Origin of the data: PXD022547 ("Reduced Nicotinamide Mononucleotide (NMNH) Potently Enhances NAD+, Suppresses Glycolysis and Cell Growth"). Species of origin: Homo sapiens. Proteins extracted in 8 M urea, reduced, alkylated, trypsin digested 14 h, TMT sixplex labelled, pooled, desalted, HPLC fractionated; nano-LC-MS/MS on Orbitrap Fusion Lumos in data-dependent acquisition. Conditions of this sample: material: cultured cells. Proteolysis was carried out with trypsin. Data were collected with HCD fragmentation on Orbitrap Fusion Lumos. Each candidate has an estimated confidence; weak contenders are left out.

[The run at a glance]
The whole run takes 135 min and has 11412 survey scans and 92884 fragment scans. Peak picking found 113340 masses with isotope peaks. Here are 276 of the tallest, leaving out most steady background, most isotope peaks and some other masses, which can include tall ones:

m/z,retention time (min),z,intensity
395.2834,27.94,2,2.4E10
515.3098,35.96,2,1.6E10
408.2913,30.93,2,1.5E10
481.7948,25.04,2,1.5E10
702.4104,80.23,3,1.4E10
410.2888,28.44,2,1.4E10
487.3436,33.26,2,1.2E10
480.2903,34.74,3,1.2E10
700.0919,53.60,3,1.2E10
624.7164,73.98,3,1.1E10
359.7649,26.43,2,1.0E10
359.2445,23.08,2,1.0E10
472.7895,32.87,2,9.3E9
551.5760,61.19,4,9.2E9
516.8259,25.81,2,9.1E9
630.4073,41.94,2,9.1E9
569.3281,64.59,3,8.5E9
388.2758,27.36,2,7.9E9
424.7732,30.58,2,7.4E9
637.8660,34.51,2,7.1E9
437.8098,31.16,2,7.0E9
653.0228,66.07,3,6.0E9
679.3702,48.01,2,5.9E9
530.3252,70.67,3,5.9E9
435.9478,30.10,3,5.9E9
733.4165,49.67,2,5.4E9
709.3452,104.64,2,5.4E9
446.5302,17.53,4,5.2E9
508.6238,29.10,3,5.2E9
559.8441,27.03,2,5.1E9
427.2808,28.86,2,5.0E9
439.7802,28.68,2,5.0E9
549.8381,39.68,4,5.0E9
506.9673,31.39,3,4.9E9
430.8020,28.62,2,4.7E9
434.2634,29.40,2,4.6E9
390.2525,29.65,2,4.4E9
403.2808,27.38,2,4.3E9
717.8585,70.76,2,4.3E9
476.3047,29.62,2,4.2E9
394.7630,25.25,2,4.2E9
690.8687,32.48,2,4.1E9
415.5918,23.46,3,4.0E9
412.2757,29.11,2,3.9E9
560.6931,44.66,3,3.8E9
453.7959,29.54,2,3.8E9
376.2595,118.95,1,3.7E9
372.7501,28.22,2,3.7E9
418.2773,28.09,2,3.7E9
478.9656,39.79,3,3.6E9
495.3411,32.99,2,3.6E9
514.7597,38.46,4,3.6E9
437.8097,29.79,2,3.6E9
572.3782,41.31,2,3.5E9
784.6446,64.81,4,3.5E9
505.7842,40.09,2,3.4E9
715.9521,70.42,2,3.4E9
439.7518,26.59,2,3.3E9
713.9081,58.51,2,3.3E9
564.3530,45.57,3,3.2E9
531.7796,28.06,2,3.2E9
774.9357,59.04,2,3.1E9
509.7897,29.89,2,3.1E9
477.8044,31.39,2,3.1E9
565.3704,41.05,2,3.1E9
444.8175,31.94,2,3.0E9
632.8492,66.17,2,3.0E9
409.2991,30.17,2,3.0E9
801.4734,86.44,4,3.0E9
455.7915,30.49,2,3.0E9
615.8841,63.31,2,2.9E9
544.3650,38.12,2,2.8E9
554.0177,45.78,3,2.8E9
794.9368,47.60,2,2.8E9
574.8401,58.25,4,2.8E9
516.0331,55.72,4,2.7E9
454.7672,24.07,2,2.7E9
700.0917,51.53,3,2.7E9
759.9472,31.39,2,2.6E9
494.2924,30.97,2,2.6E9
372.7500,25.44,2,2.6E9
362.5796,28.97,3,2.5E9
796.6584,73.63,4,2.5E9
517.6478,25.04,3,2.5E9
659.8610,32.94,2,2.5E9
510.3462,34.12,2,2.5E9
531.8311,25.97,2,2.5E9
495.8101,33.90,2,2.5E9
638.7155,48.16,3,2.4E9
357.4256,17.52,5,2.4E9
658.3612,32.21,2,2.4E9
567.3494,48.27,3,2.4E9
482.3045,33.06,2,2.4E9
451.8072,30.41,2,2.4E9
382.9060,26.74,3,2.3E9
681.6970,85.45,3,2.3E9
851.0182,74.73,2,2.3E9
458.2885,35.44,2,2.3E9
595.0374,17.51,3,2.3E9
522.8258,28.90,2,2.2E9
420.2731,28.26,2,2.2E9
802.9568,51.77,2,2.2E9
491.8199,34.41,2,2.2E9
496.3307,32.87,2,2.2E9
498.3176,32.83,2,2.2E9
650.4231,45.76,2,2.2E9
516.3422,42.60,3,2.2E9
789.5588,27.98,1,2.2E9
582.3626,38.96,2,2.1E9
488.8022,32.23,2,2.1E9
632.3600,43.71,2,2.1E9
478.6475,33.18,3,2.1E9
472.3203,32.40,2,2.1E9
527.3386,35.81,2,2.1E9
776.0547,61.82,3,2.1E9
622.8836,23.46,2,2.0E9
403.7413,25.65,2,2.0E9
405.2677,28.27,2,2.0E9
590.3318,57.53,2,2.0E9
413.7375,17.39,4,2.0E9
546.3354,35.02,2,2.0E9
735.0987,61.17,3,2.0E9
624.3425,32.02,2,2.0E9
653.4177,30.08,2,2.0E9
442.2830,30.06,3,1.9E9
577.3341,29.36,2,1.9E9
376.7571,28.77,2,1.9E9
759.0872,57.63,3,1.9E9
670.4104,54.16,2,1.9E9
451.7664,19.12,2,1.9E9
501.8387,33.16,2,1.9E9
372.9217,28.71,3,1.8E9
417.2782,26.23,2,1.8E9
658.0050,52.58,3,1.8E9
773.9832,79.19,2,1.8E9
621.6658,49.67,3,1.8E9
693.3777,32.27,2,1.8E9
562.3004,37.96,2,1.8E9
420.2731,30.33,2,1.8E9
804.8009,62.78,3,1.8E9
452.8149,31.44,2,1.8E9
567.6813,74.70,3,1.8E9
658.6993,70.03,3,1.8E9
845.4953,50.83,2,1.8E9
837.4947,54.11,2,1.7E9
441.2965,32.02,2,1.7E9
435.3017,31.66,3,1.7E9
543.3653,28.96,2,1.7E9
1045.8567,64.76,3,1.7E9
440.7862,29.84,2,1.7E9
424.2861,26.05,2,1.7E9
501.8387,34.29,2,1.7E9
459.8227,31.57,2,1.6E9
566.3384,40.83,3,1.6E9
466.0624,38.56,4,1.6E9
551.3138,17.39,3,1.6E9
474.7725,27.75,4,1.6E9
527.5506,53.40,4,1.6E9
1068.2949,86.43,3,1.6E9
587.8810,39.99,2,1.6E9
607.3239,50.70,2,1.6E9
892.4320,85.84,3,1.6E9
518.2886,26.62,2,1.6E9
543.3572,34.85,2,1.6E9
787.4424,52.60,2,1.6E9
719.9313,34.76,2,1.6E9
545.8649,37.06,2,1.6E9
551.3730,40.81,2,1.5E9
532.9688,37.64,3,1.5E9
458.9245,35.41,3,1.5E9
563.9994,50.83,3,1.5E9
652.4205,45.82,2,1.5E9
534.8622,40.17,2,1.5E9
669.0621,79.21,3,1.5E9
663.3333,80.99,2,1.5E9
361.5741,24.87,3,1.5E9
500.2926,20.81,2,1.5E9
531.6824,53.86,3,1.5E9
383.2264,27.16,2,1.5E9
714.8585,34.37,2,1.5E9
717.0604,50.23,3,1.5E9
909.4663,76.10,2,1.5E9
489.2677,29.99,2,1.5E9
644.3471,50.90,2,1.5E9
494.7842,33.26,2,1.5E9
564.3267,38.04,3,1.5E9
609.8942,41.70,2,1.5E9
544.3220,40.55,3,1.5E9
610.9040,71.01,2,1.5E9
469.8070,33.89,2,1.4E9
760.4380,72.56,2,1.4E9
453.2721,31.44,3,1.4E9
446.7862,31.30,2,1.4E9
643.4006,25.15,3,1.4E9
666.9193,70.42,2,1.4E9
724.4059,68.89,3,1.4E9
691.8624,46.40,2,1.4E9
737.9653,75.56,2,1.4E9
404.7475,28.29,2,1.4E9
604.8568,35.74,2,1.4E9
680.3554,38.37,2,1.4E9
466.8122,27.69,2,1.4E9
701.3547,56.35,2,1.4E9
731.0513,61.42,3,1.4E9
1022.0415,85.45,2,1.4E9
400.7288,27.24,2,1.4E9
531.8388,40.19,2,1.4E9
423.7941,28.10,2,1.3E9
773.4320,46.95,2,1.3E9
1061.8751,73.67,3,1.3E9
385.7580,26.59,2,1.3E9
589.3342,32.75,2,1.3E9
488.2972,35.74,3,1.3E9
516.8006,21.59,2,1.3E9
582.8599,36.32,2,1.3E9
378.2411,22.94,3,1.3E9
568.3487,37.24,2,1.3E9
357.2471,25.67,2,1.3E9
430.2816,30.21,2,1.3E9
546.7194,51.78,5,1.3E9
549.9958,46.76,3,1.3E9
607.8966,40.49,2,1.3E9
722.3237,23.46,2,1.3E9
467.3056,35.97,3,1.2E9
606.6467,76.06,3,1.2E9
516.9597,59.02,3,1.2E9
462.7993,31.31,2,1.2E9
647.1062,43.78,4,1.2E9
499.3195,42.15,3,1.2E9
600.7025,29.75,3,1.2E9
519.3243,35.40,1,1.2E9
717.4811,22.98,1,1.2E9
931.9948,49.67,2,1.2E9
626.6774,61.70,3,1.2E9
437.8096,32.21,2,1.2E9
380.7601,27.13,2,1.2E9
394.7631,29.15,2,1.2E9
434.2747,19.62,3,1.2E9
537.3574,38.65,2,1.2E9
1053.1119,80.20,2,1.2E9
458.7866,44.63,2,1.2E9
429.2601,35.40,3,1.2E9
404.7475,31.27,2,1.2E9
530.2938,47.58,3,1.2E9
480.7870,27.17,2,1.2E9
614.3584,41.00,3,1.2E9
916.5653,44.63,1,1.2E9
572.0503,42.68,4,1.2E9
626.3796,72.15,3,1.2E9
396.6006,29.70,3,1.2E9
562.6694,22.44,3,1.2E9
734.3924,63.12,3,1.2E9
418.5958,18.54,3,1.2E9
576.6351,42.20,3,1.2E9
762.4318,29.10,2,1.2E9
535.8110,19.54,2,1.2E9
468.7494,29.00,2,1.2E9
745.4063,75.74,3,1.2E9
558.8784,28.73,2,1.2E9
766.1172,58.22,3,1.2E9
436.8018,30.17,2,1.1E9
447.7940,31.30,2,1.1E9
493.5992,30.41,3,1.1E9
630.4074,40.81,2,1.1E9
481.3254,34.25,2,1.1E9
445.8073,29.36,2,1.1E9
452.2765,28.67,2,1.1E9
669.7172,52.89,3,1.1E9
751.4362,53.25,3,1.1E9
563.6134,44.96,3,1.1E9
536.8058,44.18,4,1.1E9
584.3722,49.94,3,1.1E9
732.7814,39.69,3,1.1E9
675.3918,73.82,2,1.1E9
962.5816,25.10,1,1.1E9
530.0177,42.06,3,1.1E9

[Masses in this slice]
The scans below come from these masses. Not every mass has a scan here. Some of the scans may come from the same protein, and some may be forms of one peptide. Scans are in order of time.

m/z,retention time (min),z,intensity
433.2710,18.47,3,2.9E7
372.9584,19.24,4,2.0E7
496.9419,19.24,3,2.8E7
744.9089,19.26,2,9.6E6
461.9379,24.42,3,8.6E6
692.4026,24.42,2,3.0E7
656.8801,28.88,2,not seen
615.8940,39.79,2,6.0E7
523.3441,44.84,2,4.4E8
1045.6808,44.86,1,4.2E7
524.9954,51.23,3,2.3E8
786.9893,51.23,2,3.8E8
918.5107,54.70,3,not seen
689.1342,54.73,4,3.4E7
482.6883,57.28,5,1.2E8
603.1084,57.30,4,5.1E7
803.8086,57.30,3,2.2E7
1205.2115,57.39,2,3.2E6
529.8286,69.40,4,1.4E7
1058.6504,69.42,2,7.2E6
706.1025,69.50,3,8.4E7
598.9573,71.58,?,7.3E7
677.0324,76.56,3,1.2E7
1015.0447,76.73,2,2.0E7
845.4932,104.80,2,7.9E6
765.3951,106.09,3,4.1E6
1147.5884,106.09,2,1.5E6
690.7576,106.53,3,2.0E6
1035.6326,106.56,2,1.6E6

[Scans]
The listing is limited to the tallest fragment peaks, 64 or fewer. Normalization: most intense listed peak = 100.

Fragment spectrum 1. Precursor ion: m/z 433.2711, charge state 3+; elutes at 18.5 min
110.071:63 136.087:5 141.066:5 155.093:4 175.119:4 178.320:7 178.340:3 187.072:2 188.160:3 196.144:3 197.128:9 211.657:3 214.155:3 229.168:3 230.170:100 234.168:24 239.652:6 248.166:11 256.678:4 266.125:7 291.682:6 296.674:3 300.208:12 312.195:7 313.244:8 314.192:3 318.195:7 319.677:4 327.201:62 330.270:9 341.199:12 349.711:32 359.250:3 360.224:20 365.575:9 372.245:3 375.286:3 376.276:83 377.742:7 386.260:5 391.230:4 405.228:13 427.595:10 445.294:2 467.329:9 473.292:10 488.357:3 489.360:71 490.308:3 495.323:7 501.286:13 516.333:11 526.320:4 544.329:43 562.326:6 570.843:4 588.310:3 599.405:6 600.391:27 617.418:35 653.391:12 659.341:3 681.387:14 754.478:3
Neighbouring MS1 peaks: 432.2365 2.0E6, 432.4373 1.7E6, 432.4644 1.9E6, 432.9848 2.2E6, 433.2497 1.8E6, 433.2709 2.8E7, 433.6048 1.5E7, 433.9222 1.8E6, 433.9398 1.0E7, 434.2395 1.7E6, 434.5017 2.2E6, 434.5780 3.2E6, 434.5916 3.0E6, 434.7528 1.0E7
Matches:
#1 [TMT6plex]-LSNHQLK[TMT6plex], good
Protein: Transmembrane channel-like protein 3 (TMC3, Q7Z5M5)
Interpreted peaks:
mz,ion
230.170,whole tag
376.276,y1
489.360,y2
110.071,immonium H
544.329,b3
617.418,y3
600.391,y3-NH3
681.387,b4
405.228,b5(2+)
653.391,a4
341.199,b4(2+)
516.333,a3
427.595,prec-NH3(3+)
377.742,y4(2+)
266.125,internal-HQ
599.405,y3-H2O
526.320,b3-H2O
359.250,y1-NH3
754.478,y4

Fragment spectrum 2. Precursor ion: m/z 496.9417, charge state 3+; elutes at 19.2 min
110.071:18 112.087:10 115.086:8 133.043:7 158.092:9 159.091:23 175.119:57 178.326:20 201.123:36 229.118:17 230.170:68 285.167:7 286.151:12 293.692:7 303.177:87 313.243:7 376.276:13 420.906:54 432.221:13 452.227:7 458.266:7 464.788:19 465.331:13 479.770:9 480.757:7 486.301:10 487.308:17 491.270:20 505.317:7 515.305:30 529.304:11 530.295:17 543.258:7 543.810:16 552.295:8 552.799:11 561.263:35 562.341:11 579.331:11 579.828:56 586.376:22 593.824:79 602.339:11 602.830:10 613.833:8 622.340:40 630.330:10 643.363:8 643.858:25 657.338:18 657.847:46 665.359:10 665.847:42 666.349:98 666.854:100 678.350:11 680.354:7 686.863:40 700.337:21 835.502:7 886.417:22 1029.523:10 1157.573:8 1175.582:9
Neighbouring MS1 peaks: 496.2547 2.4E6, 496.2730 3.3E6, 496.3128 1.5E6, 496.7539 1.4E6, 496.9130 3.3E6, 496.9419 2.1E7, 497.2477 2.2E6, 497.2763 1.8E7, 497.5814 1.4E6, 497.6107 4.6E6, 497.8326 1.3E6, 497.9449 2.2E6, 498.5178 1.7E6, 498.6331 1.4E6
Matches:
#1 VEK[TMT6plex]WREEQR, firm
Protein: Probable ATP-dependent RNA helicase DDX46 (DDX46, Q7L014)
Interpreted peaks:
mz,ion
303.177,y2
593.824,b7(2+)
230.170,whole tag
175.119,y1
420.906,y7(3+)
657.847,b8(2+)
686.863,y8-NH3(2+)
622.340,y7-NH3(2+)
201.123,a2
561.263,y4
159.091,immonium W
886.417,y6-NH3
586.376,b3
700.337,y5-NH3
491.270,prec-NH3(3+)
487.308,internal-EK[TMT6plex]
229.118,b2
432.221,y3
286.151,y2-NH3
529.304,b6(2+)
112.087,immonium R-NH3
158.092,y1-NH3
543.258,y4-H2O
293.692,b3(2+)
452.227,y6(2+)
285.167,y2-H2O

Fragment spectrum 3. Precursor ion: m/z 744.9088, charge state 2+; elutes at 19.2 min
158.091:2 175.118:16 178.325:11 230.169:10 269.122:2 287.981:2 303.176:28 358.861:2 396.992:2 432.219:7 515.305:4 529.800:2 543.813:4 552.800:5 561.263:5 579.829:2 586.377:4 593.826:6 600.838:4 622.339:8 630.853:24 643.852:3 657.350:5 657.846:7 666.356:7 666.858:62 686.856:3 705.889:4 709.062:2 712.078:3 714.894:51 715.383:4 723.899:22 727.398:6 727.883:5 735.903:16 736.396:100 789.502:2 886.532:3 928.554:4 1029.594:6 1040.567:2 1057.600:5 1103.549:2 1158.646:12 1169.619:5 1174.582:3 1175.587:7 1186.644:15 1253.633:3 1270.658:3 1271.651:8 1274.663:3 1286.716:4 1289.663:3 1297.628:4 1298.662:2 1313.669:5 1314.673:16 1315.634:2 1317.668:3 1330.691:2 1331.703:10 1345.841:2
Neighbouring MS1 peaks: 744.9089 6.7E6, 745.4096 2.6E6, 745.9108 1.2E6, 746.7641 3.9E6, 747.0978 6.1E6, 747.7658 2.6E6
Same neutral mass as scan 2, at another charge and at about the same time. Recurring here: scan 2's b3, b7(2+), b8(2+), y1, y2, y3 and y4.
Matches:
#1 VEK[TMT6plex]WREEQR, firm
Protein: Probable ATP-dependent RNA helicase DDX46 (DDX46, Q7L014)
Interpreted peaks:
mz,ion
736.396,prec-NH3(2+)
303.176,y2
630.853,y7(2+)
175.118,y1
735.903,prec-H2O(2+)
1186.644,b7
1158.646,a7
230.169,whole tag
622.339,y7-NH3(2+)
657.846,b8(2+)
432.219,y3
593.826,b7(2+)
1057.600,b6
561.263,y4
1169.619,b7-NH3
928.554,b5
586.377,b3
686.856,y8-NH3(2+)
1040.567,b6-NH3
158.091,y1-NH3

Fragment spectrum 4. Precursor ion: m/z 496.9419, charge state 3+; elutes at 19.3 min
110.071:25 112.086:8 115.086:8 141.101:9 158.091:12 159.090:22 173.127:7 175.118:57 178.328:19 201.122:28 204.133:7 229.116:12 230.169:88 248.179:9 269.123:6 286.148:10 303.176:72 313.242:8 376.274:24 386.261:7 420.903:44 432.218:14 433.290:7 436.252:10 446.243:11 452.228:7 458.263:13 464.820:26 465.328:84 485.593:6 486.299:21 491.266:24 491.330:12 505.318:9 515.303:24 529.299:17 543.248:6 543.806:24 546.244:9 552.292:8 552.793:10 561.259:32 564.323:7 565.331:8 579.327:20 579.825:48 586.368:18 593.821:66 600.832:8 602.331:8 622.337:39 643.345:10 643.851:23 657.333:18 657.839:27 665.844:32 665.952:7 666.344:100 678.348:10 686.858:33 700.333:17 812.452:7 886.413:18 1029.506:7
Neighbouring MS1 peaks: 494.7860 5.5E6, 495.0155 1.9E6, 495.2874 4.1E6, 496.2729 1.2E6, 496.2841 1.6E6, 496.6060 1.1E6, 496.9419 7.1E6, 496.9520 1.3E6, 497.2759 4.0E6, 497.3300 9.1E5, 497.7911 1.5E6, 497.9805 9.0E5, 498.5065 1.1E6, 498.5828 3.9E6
Same precursor as scan 2 and at about the same time. Shared peaks include scan 2's b3, b6(2+), b7(2+), y1, y2, y3, y4 and y7(3+).
Matches:
#1 VEK[TMT6plex]WREEQR, firm
Protein: Probable ATP-dependent RNA helicase DDX46 (DDX46, Q7L014)
Interpreted peaks:
mz,ion
230.169,whole tag
303.176,y2
593.821,b7(2+)
175.118,y1
420.903,y7(3+)
622.337,y7-NH3(2+)
686.858,y8-NH3(2+)
561.259,y4
201.122,a2
491.266,prec-NH3(3+)
159.090,immonium W
586.368,b3
886.413,y6-NH3
700.333,y5-NH3
529.299,b6(2+)
432.218,y3
158.091,y1-NH3
229.116,b2
286.148,y2-NH3
112.086,immonium R-NH3
543.248,y4-H2O

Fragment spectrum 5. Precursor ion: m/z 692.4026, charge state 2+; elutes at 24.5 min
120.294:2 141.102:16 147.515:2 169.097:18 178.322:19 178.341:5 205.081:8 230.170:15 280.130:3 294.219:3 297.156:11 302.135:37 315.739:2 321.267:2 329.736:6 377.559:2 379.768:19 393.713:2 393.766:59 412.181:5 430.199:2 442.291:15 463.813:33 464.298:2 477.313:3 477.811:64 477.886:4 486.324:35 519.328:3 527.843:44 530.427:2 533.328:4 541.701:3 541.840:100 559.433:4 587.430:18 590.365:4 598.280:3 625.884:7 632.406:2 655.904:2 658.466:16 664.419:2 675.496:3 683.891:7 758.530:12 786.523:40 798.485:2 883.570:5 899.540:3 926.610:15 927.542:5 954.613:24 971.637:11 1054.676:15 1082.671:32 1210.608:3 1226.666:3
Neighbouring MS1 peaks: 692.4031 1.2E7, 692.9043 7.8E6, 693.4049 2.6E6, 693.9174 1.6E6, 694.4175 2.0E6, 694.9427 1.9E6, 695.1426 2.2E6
Matches:
#1 [TMT6plex]-K[TMT6plex]AQPAQPAD, firm
Protein: Proteasome subunit alpha type-1 (PSMA1, P25786)
Interpreted peaks:
mz,ion
541.840,b6(2+)
477.811,b5(2+)
786.523,b3
302.135,y3
1082.671,b6
954.613,b5
587.430,b1
169.097,internal-PA
658.466,b2
141.102,internal-PA-CO
1054.676,a6
230.170,whole tag
442.291,b4(2+)
758.530,a3
297.156,internal-AQP
205.081,y2
683.891,prec-NH3(2+)
625.884,b8(2+)
412.181,y4-H2O
883.570,b4
533.328,b6-NH3(2+)
590.365,b7(2+)
559.433,a1
598.280,y6

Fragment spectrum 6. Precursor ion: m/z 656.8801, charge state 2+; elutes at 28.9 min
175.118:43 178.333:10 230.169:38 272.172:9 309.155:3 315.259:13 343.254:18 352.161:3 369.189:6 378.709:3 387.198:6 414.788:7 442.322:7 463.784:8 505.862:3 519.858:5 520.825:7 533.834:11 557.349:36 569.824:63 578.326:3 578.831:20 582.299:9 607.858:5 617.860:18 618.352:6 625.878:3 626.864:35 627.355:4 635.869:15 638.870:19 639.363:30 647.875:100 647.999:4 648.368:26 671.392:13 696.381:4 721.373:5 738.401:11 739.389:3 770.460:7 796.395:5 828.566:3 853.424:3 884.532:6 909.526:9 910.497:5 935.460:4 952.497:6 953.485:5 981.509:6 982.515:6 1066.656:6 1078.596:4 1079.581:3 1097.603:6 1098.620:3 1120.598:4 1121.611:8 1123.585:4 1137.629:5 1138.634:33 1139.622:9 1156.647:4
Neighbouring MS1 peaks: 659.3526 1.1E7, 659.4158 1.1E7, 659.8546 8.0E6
Matches:
#1 [TMT6plex]-IVDNVRPDR, firm
Protein: Probable ATP-dependent RNA helicase DDX46 (DDX46, Q7L014)
Interpreted peaks:
mz,ion
647.875,prec-H2O(2+)
569.824,b8(2+)
175.118,y1
230.169,whole tag
557.349,b3
1138.634,b8
648.368,prec-NH3(2+)
343.254,b1
671.392,b4
315.259,a1
738.401,y6-H2O
463.784,b6(2+)
1121.611,b8-NH3
442.322,b2
770.460,b5
952.497,y8-H2O
387.198,y3
369.189,y3-H2O
953.485,y8-NH3
378.709,y6(2+)
739.389,y6-NH3
853.424,y7-H2O

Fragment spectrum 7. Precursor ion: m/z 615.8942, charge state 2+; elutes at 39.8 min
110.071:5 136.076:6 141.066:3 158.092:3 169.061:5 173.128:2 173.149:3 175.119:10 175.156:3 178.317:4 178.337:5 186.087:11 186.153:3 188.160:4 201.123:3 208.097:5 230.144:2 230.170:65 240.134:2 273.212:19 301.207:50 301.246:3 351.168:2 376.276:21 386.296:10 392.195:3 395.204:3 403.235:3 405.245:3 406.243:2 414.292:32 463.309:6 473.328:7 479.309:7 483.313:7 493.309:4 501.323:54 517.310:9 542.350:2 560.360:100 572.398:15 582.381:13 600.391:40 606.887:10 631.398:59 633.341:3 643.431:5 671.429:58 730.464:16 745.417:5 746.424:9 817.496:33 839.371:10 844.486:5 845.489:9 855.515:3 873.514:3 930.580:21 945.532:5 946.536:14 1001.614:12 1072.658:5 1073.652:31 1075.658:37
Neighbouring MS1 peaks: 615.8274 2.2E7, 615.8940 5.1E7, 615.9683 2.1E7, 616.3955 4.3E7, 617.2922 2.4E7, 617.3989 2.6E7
Matches:
#1 [TMT6plex]-ALSVAPSK[TMT6plex], firm
Protein: MICOS complex subunit MIC13 (MICOS13, Q5XKP0)
Interpreted peaks:
mz,ion
560.360,y3
230.170,whole tag
631.398,y4
671.429,b5
501.323,b3
301.207,b1
600.391,b4
817.496,y6
414.292,b2
930.580,y7
376.276,y1
273.212,a1
730.464,y5
572.398,a4
582.381,b4-H2O
386.296,a2
606.887,prec-H2O(2+)
473.328,a3
483.313,b3-H2O
463.309,y2
643.431,a5
201.123,internal-LS
855.515,b7
173.128,internal-LS-CO
542.350,y3-H2O

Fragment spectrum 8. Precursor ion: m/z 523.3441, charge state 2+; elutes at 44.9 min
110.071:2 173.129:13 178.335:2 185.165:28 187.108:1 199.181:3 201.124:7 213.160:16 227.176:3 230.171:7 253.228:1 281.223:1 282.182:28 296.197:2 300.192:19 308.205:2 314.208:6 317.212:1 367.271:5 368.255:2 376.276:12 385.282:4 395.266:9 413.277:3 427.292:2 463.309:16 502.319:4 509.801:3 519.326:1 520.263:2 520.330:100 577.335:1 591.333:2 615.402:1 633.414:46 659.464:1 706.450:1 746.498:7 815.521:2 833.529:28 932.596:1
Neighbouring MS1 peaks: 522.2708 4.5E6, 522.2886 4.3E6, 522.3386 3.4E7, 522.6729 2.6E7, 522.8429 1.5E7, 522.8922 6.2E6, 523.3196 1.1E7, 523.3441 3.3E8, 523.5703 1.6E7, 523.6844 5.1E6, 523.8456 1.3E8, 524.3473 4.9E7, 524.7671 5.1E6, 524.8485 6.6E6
Matches:
#1 LVSLIGSK[TMT6plex], firm
Protein: Proteasome subunit alpha type-1 (PSMA1, P25786)
Interpreted peaks:
mz,ion
520.330,y3
633.414,y4
833.529,y6
282.182,b3-H2O
185.165,a2
300.192,b3
213.160,b2
463.309,y2
173.129,internal-SL-CO
376.276,y1
395.266,b4-H2O
230.171,whole tag
746.498,y5
201.124,internal-SL
314.208,internal-SLI
502.319,y3-H2O
385.282,a4
199.181,internal-LI-CO
413.277,b4
227.176,internal-LI
308.205,y4-H2O(2+)
296.197,internal-SLI-H2O
815.521,y6-H2O
187.108,internal-VS
615.402,y4-H2O
317.212,y4(2+)
932.596,y7

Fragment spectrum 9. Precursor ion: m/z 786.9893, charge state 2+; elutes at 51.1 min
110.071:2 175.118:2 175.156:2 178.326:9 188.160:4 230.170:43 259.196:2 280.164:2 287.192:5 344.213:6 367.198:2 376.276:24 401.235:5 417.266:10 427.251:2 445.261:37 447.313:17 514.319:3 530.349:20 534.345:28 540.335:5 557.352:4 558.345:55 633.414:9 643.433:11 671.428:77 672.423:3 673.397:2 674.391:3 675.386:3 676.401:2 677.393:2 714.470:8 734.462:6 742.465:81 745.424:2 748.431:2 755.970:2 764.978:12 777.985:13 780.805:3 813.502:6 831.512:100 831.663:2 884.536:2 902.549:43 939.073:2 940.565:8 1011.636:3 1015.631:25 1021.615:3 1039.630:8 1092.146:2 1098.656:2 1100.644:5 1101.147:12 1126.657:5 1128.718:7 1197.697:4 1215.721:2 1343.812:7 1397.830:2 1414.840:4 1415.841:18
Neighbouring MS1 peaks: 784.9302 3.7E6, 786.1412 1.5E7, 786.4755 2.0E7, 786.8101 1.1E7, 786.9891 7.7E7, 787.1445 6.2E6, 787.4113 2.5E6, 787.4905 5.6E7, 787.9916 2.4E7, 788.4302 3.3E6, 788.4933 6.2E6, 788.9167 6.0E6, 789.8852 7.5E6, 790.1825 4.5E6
Matches:
#1 [TMT6plex]-GGTILAPTVSAK[TMT6plex], firm
Protein: Probable ATP-dependent RNA helicase DDX46 (DDX46, Q7L014)
Interpreted peaks:
mz,ion
831.512,y6
742.465,b6
671.428,b5
558.345,b4
230.170,whole tag
902.549,y7
445.261,b3
534.345,y3
1015.631,y8
376.276,y1
530.349,a4
447.313,y2
777.985,prec-H2O(2+)
643.433,a5
417.266,a3
633.414,y4
1039.630,b9
714.470,a6
940.565,b8
1128.718,y9
344.213,b2
813.502,y6-H2O
734.462,y5
1126.657,b10
287.192,b1
540.335,b4-H2O
1197.697,b11
1011.636,a9
1021.615,b9-H2O
427.251,b3-H2O
884.536,y7-H2O
259.196,a1

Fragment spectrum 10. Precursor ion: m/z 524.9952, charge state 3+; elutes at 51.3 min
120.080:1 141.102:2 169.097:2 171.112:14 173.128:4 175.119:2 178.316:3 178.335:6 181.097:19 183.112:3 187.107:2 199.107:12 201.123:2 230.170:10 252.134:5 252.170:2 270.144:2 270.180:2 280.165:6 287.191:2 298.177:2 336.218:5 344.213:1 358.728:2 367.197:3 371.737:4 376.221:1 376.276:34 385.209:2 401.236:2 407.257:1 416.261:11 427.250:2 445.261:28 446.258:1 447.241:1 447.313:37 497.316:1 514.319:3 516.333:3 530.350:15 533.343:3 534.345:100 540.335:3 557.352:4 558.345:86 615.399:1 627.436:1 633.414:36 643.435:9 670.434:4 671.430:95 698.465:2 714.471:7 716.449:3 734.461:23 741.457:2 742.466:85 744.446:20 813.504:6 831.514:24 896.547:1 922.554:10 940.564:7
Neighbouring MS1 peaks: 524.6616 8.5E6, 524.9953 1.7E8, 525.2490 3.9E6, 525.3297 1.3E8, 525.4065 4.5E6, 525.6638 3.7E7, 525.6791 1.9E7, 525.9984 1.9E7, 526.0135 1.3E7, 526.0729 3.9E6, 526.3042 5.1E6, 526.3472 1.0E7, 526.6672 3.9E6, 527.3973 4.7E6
The same neutral mass as scan 9, in a different charge state and at about the same time. Recurring here: scan 9's b6, b8, y1, y2, y3, y4, y5 and y6.
Matches:
#1 [TMT6plex]-GGTILAPTVSAK[TMT6plex], firm
Protein: Probable ATP-dependent RNA helicase DDX46 (DDX46, Q7L014)
Interpreted peaks:
mz,ion
534.345,y3
671.430,b5
558.345,b4
742.466,b6
447.313,y2
633.414,y4
376.276,y1
445.261,b3
831.514,y6
734.461,y5
181.097,internal-PT-H2O
530.350,a4
171.112,internal-PT-CO
199.107,internal-PT
416.261,y6(2+)
230.170,whole tag
922.554,b8-H2O
643.435,a5
940.564,b8
714.471,a6
280.165,internal-PTV-H2O
813.504,y6-H2O
252.134,internal-APT-H2O
173.128,internal-TV-CO
716.449,y5-H2O
540.335,b4-H2O
516.333,y3-H2O
183.112,internal-TV-H2O
270.144,internal-APT
169.097,internal-AP
427.250,b3-H2O
385.209,internal-PTVS
187.107,internal-VS
358.728,y5-H2O(2+)
141.102,internal-AP-CO
201.123,internal-TV
287.191,b1
298.177,internal-PTV
344.213,b2
615.399,y4-H2O
407.257,y6-H2O(2+)

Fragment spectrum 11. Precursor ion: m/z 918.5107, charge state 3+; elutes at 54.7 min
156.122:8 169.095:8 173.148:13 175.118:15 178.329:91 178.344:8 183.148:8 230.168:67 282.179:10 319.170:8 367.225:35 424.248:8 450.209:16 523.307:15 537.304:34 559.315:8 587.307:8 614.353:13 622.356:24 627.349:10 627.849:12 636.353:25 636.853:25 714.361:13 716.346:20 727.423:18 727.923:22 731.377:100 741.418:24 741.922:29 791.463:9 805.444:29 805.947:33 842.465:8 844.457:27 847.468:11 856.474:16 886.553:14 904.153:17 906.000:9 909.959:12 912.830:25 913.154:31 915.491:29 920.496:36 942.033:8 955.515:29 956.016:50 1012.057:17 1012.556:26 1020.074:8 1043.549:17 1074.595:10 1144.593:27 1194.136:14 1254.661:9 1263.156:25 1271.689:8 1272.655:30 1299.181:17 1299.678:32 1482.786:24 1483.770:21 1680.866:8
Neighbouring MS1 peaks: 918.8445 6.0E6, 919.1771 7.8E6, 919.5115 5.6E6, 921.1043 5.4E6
Matches:
#1 [TMT6plex]-HGYEK[TMT6plex]PTPIQTQAIPAIMSGR, firm
Protein: Probable ATP-dependent RNA helicase DDX46 (DDX46, Q7L014)
Interpreted peaks:
mz,ion
731.377,y7
230.168,whole tag
956.016,b13(2+) M+1
367.225,b1
537.304,b5(2+)
805.947,b10(2+) M+1
1272.655,y12
805.444,b10(2+)
741.922,b9(2+) M+1
955.515,b13(2+)
915.491,y9
1144.593,y11
844.457,y8
1012.556,b14(2+) M+1
636.853,b7(2+) M+1
912.830,prec-NH3(3+)
636.353,b7(2+)
1482.786,y14
741.418,b9(2+)
716.346,b4
1043.549,y10
1012.057,b14(2+)
450.209,y4
175.118,y1
1194.136,y20(2+)
714.361,y7-NH3
627.849,b7-NH3(2+)
847.468,b11-NH3(2+)
627.349,b7-H2O(2+)
282.179,internal-AIP
1254.661,y12-H2O
424.248,b2
559.315,a3
1680.866,y16
169.095,internal-PA
587.307,b3
1271.689,b7
319.170,y3

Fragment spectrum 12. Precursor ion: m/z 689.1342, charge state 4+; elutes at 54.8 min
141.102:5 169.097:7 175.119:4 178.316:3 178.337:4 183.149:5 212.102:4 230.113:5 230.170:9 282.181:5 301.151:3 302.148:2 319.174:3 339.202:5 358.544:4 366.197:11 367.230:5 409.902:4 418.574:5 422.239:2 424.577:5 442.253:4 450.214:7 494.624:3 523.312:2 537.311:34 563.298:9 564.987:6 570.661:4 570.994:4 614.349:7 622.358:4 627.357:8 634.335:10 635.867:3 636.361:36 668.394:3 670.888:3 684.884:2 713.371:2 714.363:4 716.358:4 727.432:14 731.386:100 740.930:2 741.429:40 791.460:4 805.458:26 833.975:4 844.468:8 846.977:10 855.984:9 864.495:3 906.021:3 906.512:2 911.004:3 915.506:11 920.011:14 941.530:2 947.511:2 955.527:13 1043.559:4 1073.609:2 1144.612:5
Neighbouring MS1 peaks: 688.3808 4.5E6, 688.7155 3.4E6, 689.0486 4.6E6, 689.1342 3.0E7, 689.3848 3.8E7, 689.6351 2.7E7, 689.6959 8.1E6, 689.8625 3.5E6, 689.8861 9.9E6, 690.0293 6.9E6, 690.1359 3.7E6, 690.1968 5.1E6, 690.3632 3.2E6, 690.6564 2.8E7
Same neutral mass as scan 11, in a different charge state and at about the same time. Shared peaks include scan 11's y1, y3, y4, y7, y8, y9, y10 and y11.
Matches:
#1 [TMT6plex]-HGYEK[TMT6plex]PTPIQTQAIPAIMSGR, firm
Protein: Probable ATP-dependent RNA helicase DDX46 (DDX46, Q7L014)
Interpreted peaks:
mz,ion
731.386,y7
741.429,b9(2+)
636.361,b7(2+)
537.311,b5(2+)
805.458,b10(2+)
920.011,b12(2+)
955.527,b13(2+)
915.506,y9
366.197,y7(2+)
634.335,y6
846.977,b11-H2O(2+)
230.170,whole tag
563.298,y5
855.984,b11(2+)
627.357,b7-H2O(2+)
844.468,y8
450.214,y4
169.097,internal-PA
230.113,internal-QT
141.102,internal-PA-CO
282.181,internal-AIP
1144.612,y11
424.577,b7(3+)
339.202,internal-PIQ
367.230,b1
716.358,b4
570.994,b11(3+)
1043.559,y10
358.544,b5(3+)
212.102,internal-QT-H2O
714.363,y7-NH3
175.119,y1
911.004,b12-H2O(2+)
301.151,internal-TQA
319.174,y3
494.624,b9(3+)
684.884,b8(2+)
302.148,y3-NH3
1073.609,b5
713.371,y7-H2O

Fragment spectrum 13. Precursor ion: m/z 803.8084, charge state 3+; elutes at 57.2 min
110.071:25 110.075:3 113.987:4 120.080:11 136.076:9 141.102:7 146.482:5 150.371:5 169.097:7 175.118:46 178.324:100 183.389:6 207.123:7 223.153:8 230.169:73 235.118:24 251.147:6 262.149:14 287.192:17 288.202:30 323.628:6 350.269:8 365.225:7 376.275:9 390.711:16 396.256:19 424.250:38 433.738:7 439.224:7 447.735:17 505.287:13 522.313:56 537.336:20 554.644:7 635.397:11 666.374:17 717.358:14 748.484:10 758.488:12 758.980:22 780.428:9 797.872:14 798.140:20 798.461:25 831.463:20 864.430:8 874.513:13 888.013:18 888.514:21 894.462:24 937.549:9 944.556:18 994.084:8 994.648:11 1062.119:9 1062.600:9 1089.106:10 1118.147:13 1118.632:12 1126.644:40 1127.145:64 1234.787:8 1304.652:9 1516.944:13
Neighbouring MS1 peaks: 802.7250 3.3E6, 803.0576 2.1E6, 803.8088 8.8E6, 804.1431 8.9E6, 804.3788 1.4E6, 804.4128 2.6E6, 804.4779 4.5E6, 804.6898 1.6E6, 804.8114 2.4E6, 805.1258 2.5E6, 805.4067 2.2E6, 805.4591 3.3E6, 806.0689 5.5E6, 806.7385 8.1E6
Matches:
#1 [TMT6plex]-GHLENNPALEK[TMT6plex]LLPHIR, firm
Protein: Large ribosomal subunit protein uL10 (RPLP0, P05388)
Interpreted peaks:
mz,ion
230.169,whole tag
522.313,y4
175.118,y1
424.250,b2
288.202,y2
110.071,immonium H
894.462,b6
235.118,internal-PH
888.514,b12(2+) M+1
798.140,prec-NH3(3+)
831.463,b11(2+)
537.336,b3
396.256,a2
944.556,b13(2+)
888.013,b12(2+)
666.374,b4
447.735,b6(2+)
287.192,b1
390.711,b5(2+)
1118.147,b16(2+)
505.287,y4-NH3
758.488,y11(2+)
635.397,y5
748.484,y6
1062.119,y16(2+)
780.428,b5
1234.787,y8
439.224,b6-NH3(2+)
207.123,internal-PH-CO
169.097,internal-PA
141.102,internal-PA-CO

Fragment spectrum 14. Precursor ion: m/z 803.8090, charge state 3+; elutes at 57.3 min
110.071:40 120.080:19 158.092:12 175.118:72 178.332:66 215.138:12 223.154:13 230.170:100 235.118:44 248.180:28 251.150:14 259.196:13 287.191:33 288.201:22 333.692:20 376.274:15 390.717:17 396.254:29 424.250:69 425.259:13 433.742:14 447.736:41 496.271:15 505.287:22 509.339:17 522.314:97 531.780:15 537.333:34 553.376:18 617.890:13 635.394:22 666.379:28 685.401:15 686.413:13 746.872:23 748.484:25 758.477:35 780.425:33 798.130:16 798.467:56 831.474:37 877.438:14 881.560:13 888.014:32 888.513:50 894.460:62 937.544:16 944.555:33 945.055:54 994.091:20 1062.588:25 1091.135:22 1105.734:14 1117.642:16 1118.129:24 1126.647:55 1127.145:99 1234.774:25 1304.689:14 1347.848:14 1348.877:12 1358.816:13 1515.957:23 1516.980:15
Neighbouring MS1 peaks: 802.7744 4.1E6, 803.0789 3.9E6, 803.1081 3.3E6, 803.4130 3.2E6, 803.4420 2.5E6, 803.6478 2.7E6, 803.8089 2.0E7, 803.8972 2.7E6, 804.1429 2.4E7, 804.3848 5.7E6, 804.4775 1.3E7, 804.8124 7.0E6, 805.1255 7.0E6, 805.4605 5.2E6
Same precursor as scan 13 and at about the same time. The peaks in common include that scan's b13(2+), y1, y2, y4, y5, y6, y8 and y11(2+).
Matches:
#1 [TMT6plex]-GHLENNPALEK[TMT6plex]LLPHIR, firm
Protein: Large ribosomal subunit protein uL10 (RPLP0, P05388)
Interpreted peaks:
mz,ion
230.170,whole tag
522.314,y4
175.118,y1
424.250,b2
894.460,b6
945.055,b13(2+) M+1
888.513,b12(2+) M+1
235.118,internal-PH
447.736,b6(2+)
110.071,immonium H
831.474,b11(2+)
758.477,y11(2+)
537.333,b3
944.555,b13(2+)
780.425,b5
287.191,b1
888.014,b12(2+)
396.254,a2
666.379,b4
1234.774,y8
748.484,y6
1515.957,y11
635.394,y5
288.201,y2
505.287,y4-NH3
333.692,b4(2+)
553.376,y7(2+)
390.717,b5(2+)
509.339,a3
798.130,prec-NH3(3+)
531.780,b8(2+)
496.271,b7(2+)
877.438,b6-NH3
1347.848,y9
1304.689,b10
251.150,internal-HL
1105.734,y7
881.560,internal-PALEK[TMT6plex]L
259.196,a1
223.154,internal-HL-CO
425.259,y3
617.890,y8(2+)
158.092,y1-NH3

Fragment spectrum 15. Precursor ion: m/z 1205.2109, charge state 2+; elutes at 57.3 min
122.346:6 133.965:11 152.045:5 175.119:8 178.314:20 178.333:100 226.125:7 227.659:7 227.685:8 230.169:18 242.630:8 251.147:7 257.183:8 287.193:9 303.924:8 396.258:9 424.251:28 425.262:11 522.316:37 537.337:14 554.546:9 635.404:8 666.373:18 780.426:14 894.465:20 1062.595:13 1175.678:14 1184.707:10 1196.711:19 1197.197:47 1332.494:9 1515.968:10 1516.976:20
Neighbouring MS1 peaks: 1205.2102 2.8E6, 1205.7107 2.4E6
Same neutral mass as scan 14, in a different charge state and at about the same time. Recurring here: scan 14's b4, b5, b6, y1, y3, y4, y5 and y11.
Matches:
#1 [TMT6plex]-GHLENNPALEK[TMT6plex]LLPHIR, firm
Protein: Large ribosomal subunit protein uL10 (RPLP0, P05388)
Interpreted peaks:
mz,ion
522.316,y4
424.251,b2
894.465,b6
1196.711,prec-NH3(2+)
230.169,whole tag
666.373,b4
537.337,b3
780.426,b5
425.262,y3
1515.968,y11
287.193,b1
396.258,a2
175.119,y1
635.404,y5

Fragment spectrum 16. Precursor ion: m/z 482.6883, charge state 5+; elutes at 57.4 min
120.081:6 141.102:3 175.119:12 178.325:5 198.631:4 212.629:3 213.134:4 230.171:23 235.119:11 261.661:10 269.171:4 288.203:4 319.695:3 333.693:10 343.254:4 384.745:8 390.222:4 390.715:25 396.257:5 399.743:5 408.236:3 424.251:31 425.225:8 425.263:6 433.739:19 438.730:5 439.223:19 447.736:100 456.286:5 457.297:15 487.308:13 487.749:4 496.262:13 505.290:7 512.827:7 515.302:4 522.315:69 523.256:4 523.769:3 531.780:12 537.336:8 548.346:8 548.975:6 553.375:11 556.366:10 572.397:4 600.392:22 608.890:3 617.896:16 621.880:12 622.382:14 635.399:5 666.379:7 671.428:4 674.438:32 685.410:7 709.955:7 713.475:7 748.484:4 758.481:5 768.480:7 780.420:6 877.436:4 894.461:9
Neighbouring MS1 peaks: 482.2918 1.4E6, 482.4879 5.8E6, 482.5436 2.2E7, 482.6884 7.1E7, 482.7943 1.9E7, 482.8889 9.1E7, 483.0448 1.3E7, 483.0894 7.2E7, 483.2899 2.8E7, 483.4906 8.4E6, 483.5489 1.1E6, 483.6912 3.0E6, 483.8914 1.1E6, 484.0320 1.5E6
Same neutral mass as scan 14, at another charge and at about the same time. Shared peaks include that scan's y2, y3, y4, y5, y6, y7(2+), y8(2+) and y11(2+).
Matches:
#1 [TMT6plex]-GHLENNPALEK[TMT6plex]LLPHIR, firm
Protein: Large ribosomal subunit protein uL10 (RPLP0, P05388)
Interpreted peaks:
mz,ion
447.736,b6(2+)
522.315,y4
674.438,y9(2+)
424.251,b2
390.715,b5(2+)
230.171,whole tag
600.392,internal-LEK[TMT6plex]
439.223,b6-NH3(2+)
617.896,y8(2+)
496.262,b7(2+)
487.308,internal-EK[TMT6plex]
531.780,b8(2+)
175.119,y1
235.119,internal-PH
553.375,y7(2+)
261.661,y4(2+)
333.693,b4(2+)
894.461,b6
537.336,b3
713.475,internal-LEK[TMT6plex]L
666.379,b4
709.955,y10(2+)
505.290,y4-NH3
768.480,internal-PALEK[TMT6plex]
780.420,b5
425.263,y3
635.399,y5
396.257,a2
758.481,y11(2+)
438.730,b6-H2O(2+)
288.203,y2
877.436,b6-NH3
671.428,internal-ALEK[TMT6plex]
748.484,y6
213.134,y3(2+)
487.749,b7-NH3(2+)
269.171,b3(2+)
408.236,y3-NH3
212.629,b2(2+)
608.890,y8-H2O(2+)

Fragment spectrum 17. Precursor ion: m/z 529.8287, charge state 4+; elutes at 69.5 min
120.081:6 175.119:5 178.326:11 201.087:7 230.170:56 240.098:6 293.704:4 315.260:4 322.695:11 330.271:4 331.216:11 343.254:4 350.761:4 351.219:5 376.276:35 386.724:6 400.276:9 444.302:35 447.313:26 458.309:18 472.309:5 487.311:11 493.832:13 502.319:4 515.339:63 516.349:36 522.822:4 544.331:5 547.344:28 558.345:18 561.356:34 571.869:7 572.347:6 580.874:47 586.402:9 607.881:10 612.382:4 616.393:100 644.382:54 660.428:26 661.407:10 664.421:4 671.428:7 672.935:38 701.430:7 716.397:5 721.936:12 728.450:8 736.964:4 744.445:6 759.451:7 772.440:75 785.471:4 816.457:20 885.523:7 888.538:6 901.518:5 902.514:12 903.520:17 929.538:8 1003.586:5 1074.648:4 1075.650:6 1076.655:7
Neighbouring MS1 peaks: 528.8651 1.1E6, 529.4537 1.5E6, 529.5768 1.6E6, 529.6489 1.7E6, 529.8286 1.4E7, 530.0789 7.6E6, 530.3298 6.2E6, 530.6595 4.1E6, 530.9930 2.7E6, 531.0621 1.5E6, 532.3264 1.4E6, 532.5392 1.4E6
Matches:
#1 [TMT6plex]-TIAEQLAEK[TMT6plex]INAK[TMT6plex], firm
Protein: Probable ATP-dependent RNA helicase DDX46 (DDX46, Q7L014)
Interpreted peaks:
mz,ion
616.393,y7(2+)
772.440,b5
515.339,b3
230.170,whole tag
644.382,b4
580.874,y6(2+)
672.935,y8(2+)
516.349,y5(2+)
376.276,y1
444.302,b2
561.356,y3
447.313,y2
558.345,internal-AEK[TMT6plex]
721.936,b9(2+)
487.311,internal-EK[TMT6plex]
331.216,b1
607.881,y7-NH3(2+)
728.450,y9-NH3(2+)
201.087,internal-AE
671.428,internal-LAEK[TMT6plex]
885.523,b6
571.869,y6-H2O(2+)
744.445,a5
544.331,y3-NH3
736.964,y9(2+)
664.421,y8-NH3(2+)

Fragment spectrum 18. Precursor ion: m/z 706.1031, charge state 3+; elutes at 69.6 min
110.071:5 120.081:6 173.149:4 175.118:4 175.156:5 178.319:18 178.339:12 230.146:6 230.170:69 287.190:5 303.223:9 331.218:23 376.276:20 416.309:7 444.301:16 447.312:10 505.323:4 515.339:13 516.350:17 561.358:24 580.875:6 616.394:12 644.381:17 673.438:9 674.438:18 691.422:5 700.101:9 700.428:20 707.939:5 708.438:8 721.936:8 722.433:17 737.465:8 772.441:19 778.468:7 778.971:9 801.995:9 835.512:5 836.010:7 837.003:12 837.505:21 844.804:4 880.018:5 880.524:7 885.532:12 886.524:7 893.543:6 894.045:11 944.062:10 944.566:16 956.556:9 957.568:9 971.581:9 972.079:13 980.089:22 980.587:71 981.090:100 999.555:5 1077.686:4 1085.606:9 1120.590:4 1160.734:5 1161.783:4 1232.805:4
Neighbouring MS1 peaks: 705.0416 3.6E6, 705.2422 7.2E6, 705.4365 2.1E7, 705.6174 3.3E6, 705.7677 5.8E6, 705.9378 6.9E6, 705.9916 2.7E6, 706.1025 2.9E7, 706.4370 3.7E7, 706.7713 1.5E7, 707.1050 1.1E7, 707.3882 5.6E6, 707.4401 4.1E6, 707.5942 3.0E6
The same neutral mass as scan 17, in a different charge state and at about the same time. Shared peaks include that scan's b6, b9(2+), y1, y2, y3, y5(2+), y6(2+) and y7(2+).
Matches:
#1 [TMT6plex]-TIAEQLAEK[TMT6plex]INAK[TMT6plex], firm
Protein: Probable ATP-dependent RNA helicase DDX46 (DDX46, Q7L014)
Interpreted peaks:
mz,ion
230.170,whole tag
561.358,y3
331.218,b1
837.505,y11(2+) M+1
700.428,prec-NH3(3+)
376.276,y1
772.441,b5
674.438,y4
516.350,y5(2+)
644.381,b4
444.301,b2
515.339,b3
837.003,y11(2+)
885.532,b6
616.394,y7(2+)
894.045,y12(2+) M+1
447.312,y2
778.971,b10(2+) M+1
303.223,a1
956.556,b7
700.101,prec-H2O(3+)
1085.606,b8
721.936,b9(2+)
416.309,a2
778.468,b10(2+)
580.875,y6(2+)
893.543,y12(2+)
1160.734,y6

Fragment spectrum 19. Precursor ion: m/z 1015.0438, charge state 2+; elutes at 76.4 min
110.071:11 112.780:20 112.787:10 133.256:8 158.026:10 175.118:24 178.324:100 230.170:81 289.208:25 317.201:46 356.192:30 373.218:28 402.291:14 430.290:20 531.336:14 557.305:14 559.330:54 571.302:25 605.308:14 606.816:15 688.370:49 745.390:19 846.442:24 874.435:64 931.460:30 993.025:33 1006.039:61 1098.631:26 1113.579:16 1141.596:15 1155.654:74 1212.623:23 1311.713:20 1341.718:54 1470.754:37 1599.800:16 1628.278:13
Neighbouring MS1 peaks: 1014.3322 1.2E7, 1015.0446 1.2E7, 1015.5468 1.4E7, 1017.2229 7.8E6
Matches:
#1 [TMT6plex]-SLEEGEGPIAVIMTPTR, firm
Protein: Probable ATP-dependent RNA helicase DDX46 (DDX46, Q7L014)
Interpreted peaks:
mz,ion
230.170,whole tag
1155.654,y11
874.435,b6
1006.039,prec-H2O(2+)
559.330,b3
1341.718,y13
688.370,b4
317.201,b1
1470.754,y14
356.192,y3-NH3
931.460,b7
373.218,y3
1098.631,y10
289.208,a1
175.118,y1
846.442,a6
1212.623,b10
430.290,b2
1311.713,b11
745.390,b5
1599.800,y15
1141.596,b9
402.291,a2
531.336,a3
605.308,y5

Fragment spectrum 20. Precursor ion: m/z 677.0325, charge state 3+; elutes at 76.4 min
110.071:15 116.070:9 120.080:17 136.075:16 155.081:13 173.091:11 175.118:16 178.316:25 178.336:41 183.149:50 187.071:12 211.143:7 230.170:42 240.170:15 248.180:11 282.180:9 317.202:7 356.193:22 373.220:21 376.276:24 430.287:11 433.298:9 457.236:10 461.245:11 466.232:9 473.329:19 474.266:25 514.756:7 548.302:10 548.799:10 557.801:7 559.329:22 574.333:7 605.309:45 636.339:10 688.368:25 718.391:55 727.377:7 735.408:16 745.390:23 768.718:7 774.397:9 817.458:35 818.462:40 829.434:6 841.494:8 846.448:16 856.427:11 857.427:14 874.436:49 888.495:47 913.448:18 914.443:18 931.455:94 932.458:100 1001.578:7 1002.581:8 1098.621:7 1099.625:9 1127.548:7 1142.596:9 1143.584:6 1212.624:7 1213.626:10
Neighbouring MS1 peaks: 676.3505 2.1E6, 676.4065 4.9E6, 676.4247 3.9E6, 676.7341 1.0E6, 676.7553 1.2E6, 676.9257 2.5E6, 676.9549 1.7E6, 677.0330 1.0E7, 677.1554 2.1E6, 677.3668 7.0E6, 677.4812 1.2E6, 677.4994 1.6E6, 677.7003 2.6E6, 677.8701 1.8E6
The same neutral mass as scan 19, at another charge and at about the same time. Shared peaks include that scan's b5, b6, b7, b10, y1, y3, y5 and y10.
Matches:
#1 [TMT6plex]-SLEEGEGPIAVIMTPTR, firm
Protein: Probable ATP-dependent RNA helicase DDX46 (DDX46, Q7L014)
Interpreted peaks:
mz,ion
932.458,b7 M+1
931.455,b7
718.391,y6
183.149,internal-PI-CO
874.436,b6
888.495,y8
605.309,y5
230.170,whole tag
817.458,y7
474.266,y4
688.368,b4
745.390,b5
559.329,b3
356.193,y3-NH3
373.220,y3
914.443,b7-H2O M+1
913.448,b7-H2O
175.118,y1
155.081,internal-GP
187.071,internal-EG
430.287,b2
856.427,b6-H2O
457.236,y4-NH3
1213.626,b10 M+1
282.180,internal-PIA
1099.625,y10 M+1
1002.581,y9 M+1
317.202,b1
1212.624,b10
727.377,b5-H2O
211.143,internal-PI
1001.578,y9
1098.621,y10

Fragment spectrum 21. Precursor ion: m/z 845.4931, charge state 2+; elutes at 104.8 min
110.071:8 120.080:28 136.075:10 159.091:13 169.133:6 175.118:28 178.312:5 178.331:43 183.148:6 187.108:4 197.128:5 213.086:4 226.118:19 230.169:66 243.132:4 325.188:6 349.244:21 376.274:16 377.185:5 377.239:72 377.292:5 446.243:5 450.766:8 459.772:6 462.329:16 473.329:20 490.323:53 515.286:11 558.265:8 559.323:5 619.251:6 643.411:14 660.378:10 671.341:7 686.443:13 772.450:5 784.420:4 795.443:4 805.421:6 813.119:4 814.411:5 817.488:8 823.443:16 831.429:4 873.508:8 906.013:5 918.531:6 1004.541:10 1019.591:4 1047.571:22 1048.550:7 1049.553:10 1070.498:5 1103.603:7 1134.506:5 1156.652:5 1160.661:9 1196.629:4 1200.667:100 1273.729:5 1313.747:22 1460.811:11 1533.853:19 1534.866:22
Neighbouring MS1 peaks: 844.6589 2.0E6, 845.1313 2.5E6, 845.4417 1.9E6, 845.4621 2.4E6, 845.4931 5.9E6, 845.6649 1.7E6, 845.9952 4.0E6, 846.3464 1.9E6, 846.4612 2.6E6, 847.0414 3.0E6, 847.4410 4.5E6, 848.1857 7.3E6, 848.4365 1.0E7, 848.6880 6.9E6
Matches:
#1 [TMT6plex]-FLPVMTEILLER, firm
Protein: Dynein regulatory complex protein 8 (EFCAB2, Q5VUJ9)
Interpreted peaks:
mz,ion
1200.667,y10
377.239,b1
230.169,whole tag
490.323,b2
120.080,immonium F
175.118,y1
1047.571,b7
1313.747,y11
349.244,a1
462.329,a2
643.411,y5
686.443,b4
1004.541,y8
1160.661,b8
873.508,y7
817.488,b5
671.341,internal-PVMTEI
1103.603,y9
169.133,internal-PV-CO
918.531,b6
197.128,internal-PV
1273.729,b9
772.450,y6
243.132,internal-EI

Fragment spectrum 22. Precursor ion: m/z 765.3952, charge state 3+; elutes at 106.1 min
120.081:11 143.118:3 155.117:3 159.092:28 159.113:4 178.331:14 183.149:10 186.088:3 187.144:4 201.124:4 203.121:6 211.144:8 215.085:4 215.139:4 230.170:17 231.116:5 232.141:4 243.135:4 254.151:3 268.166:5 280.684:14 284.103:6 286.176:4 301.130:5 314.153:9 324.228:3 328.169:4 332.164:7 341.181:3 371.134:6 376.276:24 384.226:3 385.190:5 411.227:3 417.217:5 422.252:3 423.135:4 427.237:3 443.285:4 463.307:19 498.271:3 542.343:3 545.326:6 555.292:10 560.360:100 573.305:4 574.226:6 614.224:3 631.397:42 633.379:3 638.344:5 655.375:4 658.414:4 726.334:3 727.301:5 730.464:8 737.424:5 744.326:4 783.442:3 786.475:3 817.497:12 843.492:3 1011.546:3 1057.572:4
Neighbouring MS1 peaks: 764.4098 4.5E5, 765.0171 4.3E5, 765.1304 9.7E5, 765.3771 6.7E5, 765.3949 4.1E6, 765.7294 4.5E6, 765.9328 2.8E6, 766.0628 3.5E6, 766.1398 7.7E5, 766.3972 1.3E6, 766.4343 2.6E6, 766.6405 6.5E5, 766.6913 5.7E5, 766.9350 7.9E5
Relative to scan 7, the neutral mass is about 1063.39 Da heavier. Recurring here: that scan's y1, y2, y3, y4, y5 and y6.
Matches:
#1 DSWNAGIMTVMSALSVAPSK[TMT6plex], good
Protein: MICOS complex subunit MIC13 (MICOS13, Q5XKP0)
Interpreted peaks:
mz,ion
560.360,y3
631.397,y4
159.092,immonium W
376.276,y1
463.307,y2
230.170,whole tag
280.684,y3(2+)
817.497,y6
314.153,internal-MTV-H2O
730.464,y5
332.164,internal-MTV
574.226,b5
371.134,b3-H2O
203.121,internal-VM-CO
268.166,internal-VAP
301.130,internal-WN
231.116,internal-VM
727.301,b7-NH3
744.326,b7
201.124,internal-TV
614.224,b6-NH3
186.088,internal-NA

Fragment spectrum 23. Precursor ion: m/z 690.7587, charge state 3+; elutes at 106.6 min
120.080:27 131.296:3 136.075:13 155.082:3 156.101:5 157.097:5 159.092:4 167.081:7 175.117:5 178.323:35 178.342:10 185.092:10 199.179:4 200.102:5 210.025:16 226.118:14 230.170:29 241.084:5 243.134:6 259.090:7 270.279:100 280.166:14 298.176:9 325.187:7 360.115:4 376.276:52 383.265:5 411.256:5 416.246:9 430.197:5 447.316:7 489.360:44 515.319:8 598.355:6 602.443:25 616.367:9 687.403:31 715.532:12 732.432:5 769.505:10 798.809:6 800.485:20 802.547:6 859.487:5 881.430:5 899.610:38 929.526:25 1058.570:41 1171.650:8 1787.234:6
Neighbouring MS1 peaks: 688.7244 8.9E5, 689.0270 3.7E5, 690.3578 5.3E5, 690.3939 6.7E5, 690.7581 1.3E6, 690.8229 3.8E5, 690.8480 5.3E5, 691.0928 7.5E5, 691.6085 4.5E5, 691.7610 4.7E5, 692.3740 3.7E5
Matches:
#1 [TMT6plex]-WVTALEEIPSLIIK[TMT6plex], firm
Protein: Protein virilizer homolog (VIRMA, Q69YN4)
Interpreted peaks:
mz,ion
376.276,y1
489.360,y2
1058.570,b7
899.610,y6
687.403,b4
230.170,whole tag
602.443,y3
929.526,b6
800.485,b5
280.166,internal-IPS-H2O
715.532,y4
185.092,internal-PS
298.176,internal-IPS
616.367,b3
416.246,b1
1171.650,b8
515.319,b2
259.090,internal-EE
167.081,internal-PS-H2O
598.355,b3-H2O
802.547,y5
243.134,internal-LE
157.097,internal-PS-CO
411.256,internal-IPSL
241.084,internal-EE-H2O
159.092,immonium W

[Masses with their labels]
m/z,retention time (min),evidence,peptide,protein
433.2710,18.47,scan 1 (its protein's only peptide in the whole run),[TMT6plex]-LSNHQLK[TMT6plex],TMC3 (rests on one peptide)
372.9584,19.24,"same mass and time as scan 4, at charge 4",VEK[TMT6plex]WREEQR,DDX46
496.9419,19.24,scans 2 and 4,VEK[TMT6plex]WREEQR,DDX46
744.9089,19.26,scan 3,VEK[TMT6plex]WREEQR,DDX46
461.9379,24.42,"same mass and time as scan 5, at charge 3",[TMT6plex]-K[TMT6plex]AQPAQPAD,PSMA1
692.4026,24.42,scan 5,[TMT6plex]-K[TMT6plex]AQPAQPAD,PSMA1
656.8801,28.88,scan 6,[TMT6plex]-IVDNVRPDR,DDX46
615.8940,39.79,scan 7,[TMT6plex]-ALSVAPSK[TMT6plex],MICOS13
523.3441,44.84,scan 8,LVSLIGSK[TMT6plex],PSMA1
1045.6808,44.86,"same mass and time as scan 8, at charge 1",LVSLIGSK[TMT6plex],PSMA1
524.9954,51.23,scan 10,[TMT6plex]-GGTILAPTVSAK[TMT6plex],DDX46
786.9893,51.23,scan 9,[TMT6plex]-GGTILAPTVSAK[TMT6plex],DDX46
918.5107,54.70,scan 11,[TMT6plex]-HGYEK[TMT6plex]PTPIQTQAIPAIMSGR,DDX46
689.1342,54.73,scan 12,[TMT6plex]-HGYEK[TMT6plex]PTPIQTQAIPAIMSGR,DDX46
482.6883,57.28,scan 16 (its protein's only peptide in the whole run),[TMT6plex]-GHLENNPALEK[TMT6plex]LLPHIR,RPLP0 (rests on one peptide)
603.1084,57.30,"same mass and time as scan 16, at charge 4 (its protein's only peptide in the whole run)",[TMT6plex]-GHLENNPALEK[TMT6plex]LLPHIR,RPLP0 (rests on one peptide)
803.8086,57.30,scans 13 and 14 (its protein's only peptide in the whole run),[TMT6plex]-GHLENNPALEK[TMT6plex]LLPHIR,RPLP0 (rests on one peptide)
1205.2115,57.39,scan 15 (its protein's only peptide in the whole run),[TMT6plex]-GHLENNPALEK[TMT6plex]LLPHIR,RPLP0 (rests on one peptide)
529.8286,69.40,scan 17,[TMT6plex]-TIAEQLAEK[TMT6plex]INAK[TMT6plex],DDX46
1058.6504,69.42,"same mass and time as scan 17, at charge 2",[TMT6plex]-TIAEQLAEK[TMT6plex]INAK[TMT6plex],DDX46
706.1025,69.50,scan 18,[TMT6plex]-TIAEQLAEK[TMT6plex]INAK[TMT6plex],DDX46
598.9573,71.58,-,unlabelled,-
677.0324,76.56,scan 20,[TMT6plex]-SLEEGEGPIAVIMTPTR,DDX46
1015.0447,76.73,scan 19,[TMT6plex]-SLEEGEGPIAVIMTPTR,DDX46
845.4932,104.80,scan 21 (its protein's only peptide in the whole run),[TMT6plex]-FLPVMTEILLER,EFCAB2 (rests on one peptide)
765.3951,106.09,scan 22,DSWNAGIMTVMSALSVAPSK[TMT6plex],MICOS13
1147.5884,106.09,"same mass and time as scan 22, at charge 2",DSWNAGIMTVMSALSVAPSK[TMT6plex],MICOS13
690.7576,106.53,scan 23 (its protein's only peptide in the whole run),[TMT6plex]-WVTALEEIPSLIIK[TMT6plex],VIRMA (rests on one peptide)
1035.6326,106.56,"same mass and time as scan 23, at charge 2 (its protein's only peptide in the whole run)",[TMT6plex]-WVTALEEIPSLIIK[TMT6plex],VIRMA (rests on one peptide)

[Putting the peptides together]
- Scans 2, 3, 4, 6, 9, 10, 11, 12, 17, 18, 19 and 20: 6 peptides of Probable ATP-dependent RNA helicase DDX46 (DDX46, Q7L014). These scans cover residues 167-175, 390-410, 439-455, 546-554 and 883-907 of its 1031 residues.
- Scans 5 and 8: 2 peptides of Proteasome subunit alpha type-1 (PSMA1, P25786). These scans cover residues 108-115 and 243-251 of its 263 residues.
- Scans 7 and 22: 2 peptides of MICOS complex subunit MIC13 (MICOS13, Q5XKP0). These scans cover residues 82-101 of its 118 residues.